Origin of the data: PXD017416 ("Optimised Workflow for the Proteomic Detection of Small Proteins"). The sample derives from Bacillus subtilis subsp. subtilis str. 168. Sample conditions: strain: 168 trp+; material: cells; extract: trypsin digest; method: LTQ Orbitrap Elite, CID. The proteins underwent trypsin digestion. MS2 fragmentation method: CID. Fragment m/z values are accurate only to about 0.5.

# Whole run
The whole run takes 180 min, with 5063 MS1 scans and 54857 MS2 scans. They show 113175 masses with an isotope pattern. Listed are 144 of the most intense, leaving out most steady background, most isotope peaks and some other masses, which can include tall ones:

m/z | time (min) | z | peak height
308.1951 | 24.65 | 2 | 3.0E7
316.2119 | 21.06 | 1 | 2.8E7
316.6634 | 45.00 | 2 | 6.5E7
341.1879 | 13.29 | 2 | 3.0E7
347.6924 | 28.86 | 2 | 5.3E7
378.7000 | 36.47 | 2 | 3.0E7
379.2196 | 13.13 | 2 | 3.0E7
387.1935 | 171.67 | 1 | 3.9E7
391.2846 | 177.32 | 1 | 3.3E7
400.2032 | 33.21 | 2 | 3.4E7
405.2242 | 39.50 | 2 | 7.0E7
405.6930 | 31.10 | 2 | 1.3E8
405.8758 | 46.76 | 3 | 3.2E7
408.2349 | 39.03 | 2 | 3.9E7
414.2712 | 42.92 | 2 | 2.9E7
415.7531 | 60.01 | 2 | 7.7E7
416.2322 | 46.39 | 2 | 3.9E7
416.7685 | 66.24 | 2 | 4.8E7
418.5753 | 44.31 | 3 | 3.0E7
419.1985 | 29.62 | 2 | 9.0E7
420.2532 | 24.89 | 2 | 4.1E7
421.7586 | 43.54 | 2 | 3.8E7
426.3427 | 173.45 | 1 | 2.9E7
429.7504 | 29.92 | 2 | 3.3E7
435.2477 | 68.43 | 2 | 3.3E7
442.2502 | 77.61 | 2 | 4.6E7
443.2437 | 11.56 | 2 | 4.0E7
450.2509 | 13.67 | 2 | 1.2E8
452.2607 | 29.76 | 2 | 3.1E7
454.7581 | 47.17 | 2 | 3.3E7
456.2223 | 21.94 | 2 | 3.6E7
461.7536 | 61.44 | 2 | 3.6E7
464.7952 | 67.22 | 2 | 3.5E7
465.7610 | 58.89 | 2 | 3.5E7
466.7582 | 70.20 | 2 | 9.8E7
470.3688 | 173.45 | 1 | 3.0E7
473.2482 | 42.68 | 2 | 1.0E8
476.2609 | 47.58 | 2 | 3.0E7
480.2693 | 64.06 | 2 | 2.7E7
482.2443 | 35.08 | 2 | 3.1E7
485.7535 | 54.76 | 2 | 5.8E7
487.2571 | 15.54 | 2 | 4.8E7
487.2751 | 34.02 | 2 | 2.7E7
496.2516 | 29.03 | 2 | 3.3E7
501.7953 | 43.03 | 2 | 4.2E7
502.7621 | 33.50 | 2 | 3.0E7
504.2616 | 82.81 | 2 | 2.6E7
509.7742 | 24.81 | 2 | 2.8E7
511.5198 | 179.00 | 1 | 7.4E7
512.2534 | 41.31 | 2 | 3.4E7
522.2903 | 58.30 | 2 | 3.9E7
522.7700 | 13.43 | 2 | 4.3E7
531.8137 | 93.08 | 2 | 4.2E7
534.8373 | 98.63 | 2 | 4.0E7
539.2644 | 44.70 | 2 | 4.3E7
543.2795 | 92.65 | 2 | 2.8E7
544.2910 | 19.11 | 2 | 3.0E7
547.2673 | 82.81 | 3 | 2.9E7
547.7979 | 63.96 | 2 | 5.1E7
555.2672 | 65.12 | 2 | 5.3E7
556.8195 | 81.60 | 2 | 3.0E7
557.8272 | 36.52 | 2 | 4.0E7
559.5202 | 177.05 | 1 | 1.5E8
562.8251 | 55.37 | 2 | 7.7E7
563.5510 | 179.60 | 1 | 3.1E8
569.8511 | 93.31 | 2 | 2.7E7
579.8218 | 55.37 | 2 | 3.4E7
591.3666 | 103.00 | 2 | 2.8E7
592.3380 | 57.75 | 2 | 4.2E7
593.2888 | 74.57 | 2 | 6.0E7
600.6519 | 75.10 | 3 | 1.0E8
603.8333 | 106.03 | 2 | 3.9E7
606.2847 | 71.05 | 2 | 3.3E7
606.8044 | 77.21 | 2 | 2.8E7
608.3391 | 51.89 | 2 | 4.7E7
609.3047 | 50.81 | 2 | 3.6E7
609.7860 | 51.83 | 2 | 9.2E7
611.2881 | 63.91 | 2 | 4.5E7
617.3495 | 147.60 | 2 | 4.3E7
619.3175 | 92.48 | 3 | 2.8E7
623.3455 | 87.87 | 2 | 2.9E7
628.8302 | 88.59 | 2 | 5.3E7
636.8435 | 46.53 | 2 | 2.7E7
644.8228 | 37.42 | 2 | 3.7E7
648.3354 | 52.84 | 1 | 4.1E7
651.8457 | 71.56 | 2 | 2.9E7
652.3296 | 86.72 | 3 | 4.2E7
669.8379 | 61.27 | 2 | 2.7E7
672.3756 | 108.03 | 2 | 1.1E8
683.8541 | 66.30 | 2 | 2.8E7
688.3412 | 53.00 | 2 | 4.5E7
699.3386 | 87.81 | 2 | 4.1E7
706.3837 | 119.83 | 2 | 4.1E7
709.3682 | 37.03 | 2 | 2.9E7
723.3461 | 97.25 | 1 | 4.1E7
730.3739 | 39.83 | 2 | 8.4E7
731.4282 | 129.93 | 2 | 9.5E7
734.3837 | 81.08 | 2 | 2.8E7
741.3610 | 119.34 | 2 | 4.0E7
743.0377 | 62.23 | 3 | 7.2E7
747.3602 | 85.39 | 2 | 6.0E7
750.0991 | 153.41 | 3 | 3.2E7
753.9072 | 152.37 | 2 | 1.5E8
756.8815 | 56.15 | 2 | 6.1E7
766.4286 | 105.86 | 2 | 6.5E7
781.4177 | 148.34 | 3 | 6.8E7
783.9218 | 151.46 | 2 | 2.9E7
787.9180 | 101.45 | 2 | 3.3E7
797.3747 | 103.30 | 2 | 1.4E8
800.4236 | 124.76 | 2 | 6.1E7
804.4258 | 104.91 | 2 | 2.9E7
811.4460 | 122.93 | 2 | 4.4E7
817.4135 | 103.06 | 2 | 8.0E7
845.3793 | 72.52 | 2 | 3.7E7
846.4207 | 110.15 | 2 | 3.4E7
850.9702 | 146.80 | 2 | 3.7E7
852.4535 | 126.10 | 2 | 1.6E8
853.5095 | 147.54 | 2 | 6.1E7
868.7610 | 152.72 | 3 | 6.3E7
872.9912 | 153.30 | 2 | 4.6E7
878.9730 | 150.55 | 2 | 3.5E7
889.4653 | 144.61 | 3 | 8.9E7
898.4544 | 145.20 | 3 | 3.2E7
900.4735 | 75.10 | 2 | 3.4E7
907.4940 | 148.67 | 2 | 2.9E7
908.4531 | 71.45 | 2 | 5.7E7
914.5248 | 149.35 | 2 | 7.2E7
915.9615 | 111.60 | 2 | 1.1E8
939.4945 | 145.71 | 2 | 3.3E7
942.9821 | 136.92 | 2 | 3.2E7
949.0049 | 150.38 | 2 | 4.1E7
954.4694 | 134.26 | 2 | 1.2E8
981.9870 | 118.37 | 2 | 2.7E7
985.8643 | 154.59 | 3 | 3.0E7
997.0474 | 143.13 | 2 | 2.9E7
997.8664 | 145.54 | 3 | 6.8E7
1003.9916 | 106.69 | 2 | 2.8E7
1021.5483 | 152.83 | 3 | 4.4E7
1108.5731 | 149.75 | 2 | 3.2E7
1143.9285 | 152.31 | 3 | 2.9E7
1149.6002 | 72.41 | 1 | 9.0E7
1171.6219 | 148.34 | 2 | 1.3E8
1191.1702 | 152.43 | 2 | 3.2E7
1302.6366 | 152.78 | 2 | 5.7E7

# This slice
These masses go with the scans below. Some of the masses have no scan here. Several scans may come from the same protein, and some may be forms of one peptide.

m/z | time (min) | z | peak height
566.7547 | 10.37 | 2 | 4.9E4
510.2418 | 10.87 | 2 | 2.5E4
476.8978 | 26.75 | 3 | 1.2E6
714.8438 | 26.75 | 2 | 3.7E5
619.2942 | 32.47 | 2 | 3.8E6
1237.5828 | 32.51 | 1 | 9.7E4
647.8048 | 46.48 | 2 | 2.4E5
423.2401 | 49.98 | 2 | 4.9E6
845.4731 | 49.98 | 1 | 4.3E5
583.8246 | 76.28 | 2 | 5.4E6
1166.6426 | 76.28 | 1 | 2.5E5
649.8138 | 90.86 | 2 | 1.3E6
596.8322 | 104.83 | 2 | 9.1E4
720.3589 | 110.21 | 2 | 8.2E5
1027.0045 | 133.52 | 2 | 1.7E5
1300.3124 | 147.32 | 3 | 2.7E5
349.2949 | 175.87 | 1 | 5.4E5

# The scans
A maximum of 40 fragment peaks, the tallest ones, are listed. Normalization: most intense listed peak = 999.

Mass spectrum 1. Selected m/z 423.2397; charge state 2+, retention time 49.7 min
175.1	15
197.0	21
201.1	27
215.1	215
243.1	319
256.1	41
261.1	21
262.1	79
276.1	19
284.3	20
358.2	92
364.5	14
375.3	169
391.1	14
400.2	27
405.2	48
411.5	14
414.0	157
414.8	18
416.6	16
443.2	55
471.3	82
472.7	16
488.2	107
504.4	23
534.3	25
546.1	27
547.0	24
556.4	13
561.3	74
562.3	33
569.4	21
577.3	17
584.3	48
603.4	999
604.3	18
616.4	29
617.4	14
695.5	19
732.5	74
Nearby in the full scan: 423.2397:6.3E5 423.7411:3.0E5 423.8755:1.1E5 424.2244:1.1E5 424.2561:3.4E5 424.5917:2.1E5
Match: LEDIISR
Estimated confidence: high, 99%
From: Stress response protein SCP2 (yceC, P81100)
Peak assignments:
* 175.1 = y1
* 215.1 = a2
* 243.1 = b2
* 262.1 = y2
* 358.2 = b3
* 375.3 = y3
* 414.0 = prec-H2O++
* 471.3 = b4
* 488.2 = y4
* 584.3 = b5
* 603.4 = y5
* 604.3 = y5 M+1
* 732.5 = y6

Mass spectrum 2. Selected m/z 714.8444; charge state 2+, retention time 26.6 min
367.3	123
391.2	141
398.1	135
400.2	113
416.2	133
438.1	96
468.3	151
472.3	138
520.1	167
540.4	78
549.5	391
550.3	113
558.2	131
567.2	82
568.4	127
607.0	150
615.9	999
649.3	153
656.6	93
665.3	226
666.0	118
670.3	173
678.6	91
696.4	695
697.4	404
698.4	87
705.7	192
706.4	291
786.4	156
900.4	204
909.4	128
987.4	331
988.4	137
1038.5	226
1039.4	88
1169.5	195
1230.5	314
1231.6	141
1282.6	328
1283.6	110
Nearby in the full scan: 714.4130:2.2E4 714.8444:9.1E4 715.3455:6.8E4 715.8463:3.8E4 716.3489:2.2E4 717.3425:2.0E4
Match: VVDQSNHEEMLK
Estimated confidence: high, 99%
From: Stress response protein SCP2 (yceC, P81100)
Peak assignments:
* 391.2 = y3
* 520.1 = y4
* 558.2 = y9++
* 615.9 = y10++
* 649.3 = y5
* 665.3 = y11++
* 705.7 = prec-H2O++
* 786.4 = y6
* 900.4 = y7
* 909.4 = b8
* 987.4 = y8
* 988.4 = y8 M+1
* 1038.5 = b9
* 1039.4 = b9 M+1
* 1169.5 = b10
* 1230.5 = y10
* 1231.6 = y10 M+1
* 1282.6 = b11
* 1283.6 = b11 M+1

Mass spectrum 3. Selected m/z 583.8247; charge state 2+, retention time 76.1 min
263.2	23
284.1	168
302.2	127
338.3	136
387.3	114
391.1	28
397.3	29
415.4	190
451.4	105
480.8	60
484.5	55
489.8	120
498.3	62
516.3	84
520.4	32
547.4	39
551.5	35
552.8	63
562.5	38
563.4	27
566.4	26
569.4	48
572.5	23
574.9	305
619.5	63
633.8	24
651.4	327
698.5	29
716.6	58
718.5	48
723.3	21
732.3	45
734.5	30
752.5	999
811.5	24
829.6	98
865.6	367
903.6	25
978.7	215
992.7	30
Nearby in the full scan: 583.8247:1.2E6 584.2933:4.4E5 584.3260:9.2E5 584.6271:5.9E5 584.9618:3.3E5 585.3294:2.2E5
Match: TSLITAEIYR
Estimated confidence: high, 99%
From: Stress response protein SCP2 (yceC, P81100)
Peak assignments:
* 302.2 = b3
* 338.3 = y2
* 387.3 = a4
* 397.3 = b4-H2O
* 415.4 = b4
* 451.4 = y3
* 489.8 = y8++
* 498.3 = b5-H2O
* 516.3 = b5
* 562.5 = y4-H2O
* 569.4 = b6-H2O
* 574.9 = prec-H2O++
* 651.4 = y5
* 698.5 = b7-H2O
* 716.6 = b7
* 734.5 = y6-H2O
* 752.5 = y6
* 811.5 = b8-H2O
* 829.6 = b8
* 865.6 = y7
* 978.7 = y8
* 992.7 = b9

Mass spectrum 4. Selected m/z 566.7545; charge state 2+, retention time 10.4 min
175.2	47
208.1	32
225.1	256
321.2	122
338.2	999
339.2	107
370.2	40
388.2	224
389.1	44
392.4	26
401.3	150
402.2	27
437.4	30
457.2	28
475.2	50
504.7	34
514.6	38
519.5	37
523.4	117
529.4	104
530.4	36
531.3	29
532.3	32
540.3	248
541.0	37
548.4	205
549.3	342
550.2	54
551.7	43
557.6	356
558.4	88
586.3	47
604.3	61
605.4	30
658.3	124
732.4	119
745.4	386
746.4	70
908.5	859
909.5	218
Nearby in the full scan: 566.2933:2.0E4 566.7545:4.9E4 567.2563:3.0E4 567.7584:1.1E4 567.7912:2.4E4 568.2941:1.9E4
Match: SHYSEQPER
Estimated confidence: high, 99%
From: Putative esterase YitV (yitV, P70948)
Peak assignments:
* 175.2 = y1
* 225.1 = b2
* 370.2 = b3-H2O
* 388.2 = b3
* 389.1 = b3 M+1
* 401.3 = y3
* 402.2 = y3 M+1
* 457.2 = b4-H2O
* 475.2 = b4
* 523.4 = y8++
* 529.4 = y4
* 530.4 = y4 M+1
* 557.6 = prec-H2O++
* 586.3 = b5-H2O
* 604.3 = b5
* 605.4 = b5 M+1
* 658.3 = y5
* 732.4 = b6
* 745.4 = y6
* 746.4 = y6 M+1
* 908.5 = y7
* 909.5 = y7 M+1

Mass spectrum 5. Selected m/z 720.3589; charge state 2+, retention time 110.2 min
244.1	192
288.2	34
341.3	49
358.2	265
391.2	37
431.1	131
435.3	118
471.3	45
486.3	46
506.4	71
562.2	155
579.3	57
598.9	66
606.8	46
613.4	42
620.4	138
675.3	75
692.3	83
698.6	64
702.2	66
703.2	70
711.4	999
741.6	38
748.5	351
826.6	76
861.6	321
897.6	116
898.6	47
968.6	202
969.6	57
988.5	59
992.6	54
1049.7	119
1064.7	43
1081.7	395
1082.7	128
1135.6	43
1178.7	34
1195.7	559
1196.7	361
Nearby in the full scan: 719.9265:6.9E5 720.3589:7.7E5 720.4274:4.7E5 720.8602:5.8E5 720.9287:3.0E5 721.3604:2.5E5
Match: QDFGMIQNAFIR
Estimated confidence: high, 99%
From: Stress response protein SCP2 (yceC, P81100)
Peak assignments:
* 244.1 = b2
* 288.2 = y2
* 391.2 = b3
* 431.1 = b4-NH3
* 435.3 = y3
* 506.4 = y4
* 562.2 = b5-NH3
* 579.3 = b5
* 598.9 = y10++
* 620.4 = y5
* 675.3 = b6-NH3
* 692.3 = b6
* 711.4 = prec-H2O++
* 748.5 = y6
* 861.6 = y7
* 988.5 = b9-NH3
* 992.6 = y8
* 1049.7 = y9
* 1135.6 = b10-NH3
* 1178.7 = y10-H2O
* 1196.7 = y10

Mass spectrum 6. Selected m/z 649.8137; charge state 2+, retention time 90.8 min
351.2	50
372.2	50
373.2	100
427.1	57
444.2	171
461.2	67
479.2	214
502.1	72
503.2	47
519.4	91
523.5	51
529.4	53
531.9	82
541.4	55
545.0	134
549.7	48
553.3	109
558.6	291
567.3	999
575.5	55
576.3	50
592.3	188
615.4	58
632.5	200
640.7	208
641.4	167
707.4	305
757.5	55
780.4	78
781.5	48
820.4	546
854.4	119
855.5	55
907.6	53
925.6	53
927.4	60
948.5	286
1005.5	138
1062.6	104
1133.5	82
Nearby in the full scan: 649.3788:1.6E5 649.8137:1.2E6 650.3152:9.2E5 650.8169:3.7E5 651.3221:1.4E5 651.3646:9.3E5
Match: KQDFGMIQNAF
Estimated confidence: high, 99%
From: Stress response protein SCP2 (yceC, P81100)
Peak assignments:
* 351.2 = y3
* 372.2 = b3
* 461.2 = y4-H2O
* 479.2 = y4
* 502.1 = b4-NH3
* 519.4 = b4
* 531.9 = b9++
* 567.3 = b10++
* 576.3 = b5
* 592.3 = y5
* 640.7 = prec-H2O++
* 707.4 = b6
* 780.4 = y7
* 781.5 = y7 M+1
* 820.4 = b7
* 927.4 = y8
* 948.5 = b8
* 1062.6 = b9
* 1133.5 = b10

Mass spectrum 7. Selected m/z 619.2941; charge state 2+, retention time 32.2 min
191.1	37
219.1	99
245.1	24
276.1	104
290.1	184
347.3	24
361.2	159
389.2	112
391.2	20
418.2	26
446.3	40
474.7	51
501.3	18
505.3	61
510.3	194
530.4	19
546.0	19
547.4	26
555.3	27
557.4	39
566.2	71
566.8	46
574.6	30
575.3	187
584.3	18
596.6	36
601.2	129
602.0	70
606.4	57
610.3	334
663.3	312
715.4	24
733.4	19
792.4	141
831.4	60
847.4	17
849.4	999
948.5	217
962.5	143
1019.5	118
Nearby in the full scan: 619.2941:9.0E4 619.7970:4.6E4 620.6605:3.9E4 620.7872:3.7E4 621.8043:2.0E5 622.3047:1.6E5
Match: FAAVGEGTNDTR
Estimated confidence: high, 99%
From: Stress response protein SCP2 (yceC, P81100)
Peak assignments:
* 191.1 = a2
* 219.1 = b2
* 276.1 = y2
* 290.1 = b3
* 361.2 = a4
* 389.2 = b4
* 391.2 = y3
* 418.2 = a5
* 446.3 = b5
* 474.7 = y9++
* 505.3 = y4
* 510.3 = y10++
* 547.4 = a6
* 557.4 = b6-H2O
* 575.3 = b6
* 606.4 = y5
* 610.3 = prec-H2O++
* 663.3 = y6
* 715.4 = b8-H2O
* 733.4 = b8
* 792.4 = y7
* 831.4 = y8-H2O
* 847.4 = b9
* 849.4 = y8
* 948.5 = y9
* 962.5 = b10
* 1019.5 = y10

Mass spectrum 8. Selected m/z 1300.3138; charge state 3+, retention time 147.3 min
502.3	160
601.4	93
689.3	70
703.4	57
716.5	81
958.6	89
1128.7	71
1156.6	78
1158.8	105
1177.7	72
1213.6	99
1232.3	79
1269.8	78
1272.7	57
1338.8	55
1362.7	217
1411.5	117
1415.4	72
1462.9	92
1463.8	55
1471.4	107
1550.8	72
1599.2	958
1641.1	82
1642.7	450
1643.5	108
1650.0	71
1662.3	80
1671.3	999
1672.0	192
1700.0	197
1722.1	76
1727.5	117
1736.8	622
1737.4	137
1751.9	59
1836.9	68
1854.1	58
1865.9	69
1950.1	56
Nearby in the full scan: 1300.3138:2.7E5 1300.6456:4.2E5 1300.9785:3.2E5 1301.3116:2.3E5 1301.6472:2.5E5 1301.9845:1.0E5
Match: AGVSLMGSPNYVELFQQQIDHIQSQGIEIDVPEEK
Estimated confidence: fairly high, 90%
From: Putative esterase YitV (yitV, P70948)
Peak assignments:
* 502.3 = y4
* 601.4 = y5
* 703.4 = b8
* 716.5 = y6
* 958.6 = y8
* 1128.7 = y10
* 1232.3 = y21-H2O++
* 1269.8 = b23-H2O++
* 1362.7 = y23++
* 1411.5 = y24++
* 1471.4 = b27++
* 1599.2 = y27++
* 1641.1 = b30-H2O++
* 1642.7 = y28++
* 1650.0 = b30++
* 1662.3 = y29-H2O++ or y29-NH3++
* 1671.3 = y29++
* 1722.1 = y15
* 1727.5 = y30-H2O++
* 1736.8 = y30++
* 1836.9 = y16

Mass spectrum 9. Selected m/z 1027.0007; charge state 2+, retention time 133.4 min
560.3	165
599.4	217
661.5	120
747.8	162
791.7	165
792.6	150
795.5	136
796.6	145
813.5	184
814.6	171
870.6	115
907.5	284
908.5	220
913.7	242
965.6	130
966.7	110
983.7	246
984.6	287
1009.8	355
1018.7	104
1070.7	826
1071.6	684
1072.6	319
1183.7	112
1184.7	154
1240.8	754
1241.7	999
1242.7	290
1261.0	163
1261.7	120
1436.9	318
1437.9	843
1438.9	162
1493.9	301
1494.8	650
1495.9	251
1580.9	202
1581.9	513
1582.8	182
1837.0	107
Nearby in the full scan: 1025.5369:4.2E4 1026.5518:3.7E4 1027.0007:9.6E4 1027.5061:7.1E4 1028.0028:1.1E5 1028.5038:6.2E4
Match: LDMLSGPVGIYDMTDQVAK
Estimated confidence: high, 99%
From: Regulator of sigma-W protease RasP (rasP, O31754)
Peak assignments:
* 560.3 = y5 or b5
* 599.4 = b6-H2O
* 661.5 = y6
* 747.8 = y14++
* 795.5 = b8-H2O
* 813.5 = b8
* 870.6 = b9
* 907.5 = y8
* 965.6 = b10-H2O
* 983.7 = b10
* 1070.7 = y9
* 1071.6 = y9 M+1
* 1183.7 = y10
* 1240.8 = y11
* 1261.7 = b12
* 1436.9 = y13
* 1493.9 = y14
* 1580.9 = y15

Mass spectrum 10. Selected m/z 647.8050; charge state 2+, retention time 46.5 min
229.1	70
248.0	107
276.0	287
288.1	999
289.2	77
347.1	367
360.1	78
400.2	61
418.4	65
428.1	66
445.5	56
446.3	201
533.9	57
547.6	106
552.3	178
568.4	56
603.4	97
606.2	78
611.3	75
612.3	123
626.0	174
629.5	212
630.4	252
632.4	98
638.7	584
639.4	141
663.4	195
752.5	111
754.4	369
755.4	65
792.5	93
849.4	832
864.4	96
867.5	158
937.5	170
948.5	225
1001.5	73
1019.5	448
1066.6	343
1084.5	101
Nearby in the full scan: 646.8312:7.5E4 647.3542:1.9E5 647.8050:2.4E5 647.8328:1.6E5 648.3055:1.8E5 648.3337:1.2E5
Against scan 7, the neutral mass is about 57.02 Da heavier. The peaks in common include that scan's y5, y6, y7, y8, y9 and y10. Shifted by that mass: scan 7's b3 to 347.1, b4 to 446.3, b6 to 632.4.
Match: [Carbamidomethyl]-FAAVGEGTNDTR
Estimated confidence: low, 60%
From: Stress response protein SCP2 (yceC, P81100), if the peptide is right
Peak assignments:
* 248.0 = a2
* 276.0 = b2 or y2
* 347.1 = b3
* 428.1 = b4-H2O
* 446.3 = b4
* 606.2 = y5
* 632.4 = b6
* 638.7 = prec-H2O++
* 663.4 = y6
* 792.5 = y7
* 849.4 = y8
* 948.5 = y9
* 1019.5 = y10

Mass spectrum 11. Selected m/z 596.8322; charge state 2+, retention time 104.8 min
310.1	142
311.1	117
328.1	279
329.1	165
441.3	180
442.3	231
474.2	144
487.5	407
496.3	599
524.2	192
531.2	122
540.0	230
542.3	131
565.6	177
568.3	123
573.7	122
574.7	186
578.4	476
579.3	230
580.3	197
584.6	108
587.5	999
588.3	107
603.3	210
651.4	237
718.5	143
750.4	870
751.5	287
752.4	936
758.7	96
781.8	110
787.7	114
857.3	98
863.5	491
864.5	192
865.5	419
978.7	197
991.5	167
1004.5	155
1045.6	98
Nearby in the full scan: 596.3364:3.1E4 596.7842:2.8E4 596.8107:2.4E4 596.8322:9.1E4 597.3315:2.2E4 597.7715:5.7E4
Relative to scan 3, this peptide measures about 26.01 Da heavier. Shared peaks include that scan's y5, y6, y7 and y8. Shifted by that mass: that scan's b3 to 328.1, b4 to 441.3, b5 to 542.3.
Match: [Delta:H(2)C(2)]-TSLITAEIYR
Estimated confidence: medium, 65%
From: Stress response protein SCP2 (yceC, P81100), if the peptide is right
Peak assignments:
* 310.1 = b3-H2O
* 328.1 = b3
* 441.3 = b4
* 542.3 = b5
* 580.3 = y4
* 587.5 = prec-H2O++
* 651.4 = y5
* 752.4 = y6
* 865.5 = y7
* 978.7 = y8

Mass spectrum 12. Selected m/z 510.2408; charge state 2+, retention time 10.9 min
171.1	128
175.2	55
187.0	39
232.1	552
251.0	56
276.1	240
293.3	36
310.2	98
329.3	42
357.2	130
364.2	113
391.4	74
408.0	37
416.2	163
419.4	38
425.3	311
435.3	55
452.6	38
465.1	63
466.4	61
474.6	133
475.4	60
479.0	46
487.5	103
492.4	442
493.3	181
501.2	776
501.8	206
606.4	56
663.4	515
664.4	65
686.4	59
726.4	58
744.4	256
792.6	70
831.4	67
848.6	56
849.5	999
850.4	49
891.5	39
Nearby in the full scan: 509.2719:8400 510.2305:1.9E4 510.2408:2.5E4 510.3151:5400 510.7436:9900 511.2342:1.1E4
Compared with scan 7, the neutral mass is about 218.11 Da lighter. Shared peaks include scan 7's y2, y3, y5, y6, y7, y8 and y9++. Moved by the same mass: that scan's b4 to 171.1 (b2 here), b6 to 357.2 (b4 here), b10 to 744.4 (b8 here).
Match: AVGEGTNDTR
Estimated confidence: high, 99%
From: Stress response protein SCP2 (yceC, P81100)
Peak assignments:
* 171.1 = b2
* 175.2 = y1
* 276.1 = y2
* 329.3 = a4
* 357.2 = b4
* 391.4 = y3
* 416.2 = y8-H2O++
* 425.3 = y8++
* 474.6 = y9++
* 501.2 = prec-H2O++
* 606.4 = y5
* 663.4 = y6
* 664.4 = y6 M+1
* 726.4 = b8-H2O
* 744.4 = b8
* 792.6 = y7
* 831.4 = y8-H2O
* 849.5 = y8
* 850.4 = y8 M+1

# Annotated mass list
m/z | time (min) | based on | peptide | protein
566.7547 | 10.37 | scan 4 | SHYSEQPER | yitV
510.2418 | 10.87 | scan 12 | AVGEGTNDTR | yceC
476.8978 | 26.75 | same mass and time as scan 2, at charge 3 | VVDQSNHEEMLK | yceC
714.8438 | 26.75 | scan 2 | VVDQSNHEEMLK | yceC
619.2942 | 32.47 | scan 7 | FAAVGEGTNDTR | yceC
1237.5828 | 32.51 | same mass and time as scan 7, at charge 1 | FAAVGEGTNDTR | yceC
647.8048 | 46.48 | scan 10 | [Carbamidomethyl]-FAAVGEGTNDTR (uncertain) | yceC, if the peptide is right
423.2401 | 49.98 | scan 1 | LEDIISR | yceC
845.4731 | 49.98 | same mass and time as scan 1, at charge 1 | LEDIISR | yceC
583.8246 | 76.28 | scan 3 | TSLITAEIYR | yceC
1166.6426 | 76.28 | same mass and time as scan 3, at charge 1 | TSLITAEIYR | yceC
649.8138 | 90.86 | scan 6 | KQDFGMIQNAF | yceC
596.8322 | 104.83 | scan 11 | [Delta:H(2)C(2)]-TSLITAEIYR (uncertain) | yceC, if the peptide is right
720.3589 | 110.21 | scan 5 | QDFGMIQNAFIR | yceC
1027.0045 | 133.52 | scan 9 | LDMLSGPVGIYDMTDQVAK | rasP
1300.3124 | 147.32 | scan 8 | AGVSLMGSPNYVELFQQQIDHIQSQGIEIDVPEEK | yitV
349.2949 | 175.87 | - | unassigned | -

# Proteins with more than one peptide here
- Scans 1, 2, 3, 5, 6, 7 and 12: 7 peptides of Stress response protein SCP2 (yceC, P81100). These scans cover residues 128-152, 163-172 and 179-197 of its 199 residues. Scans 10 and 11 may belong here too.
- Scans 4 and 8: 2 peptides of Putative esterase YitV (yitV, P70948). These scans cover residues 134-168 and 218-226 of its 255 residues.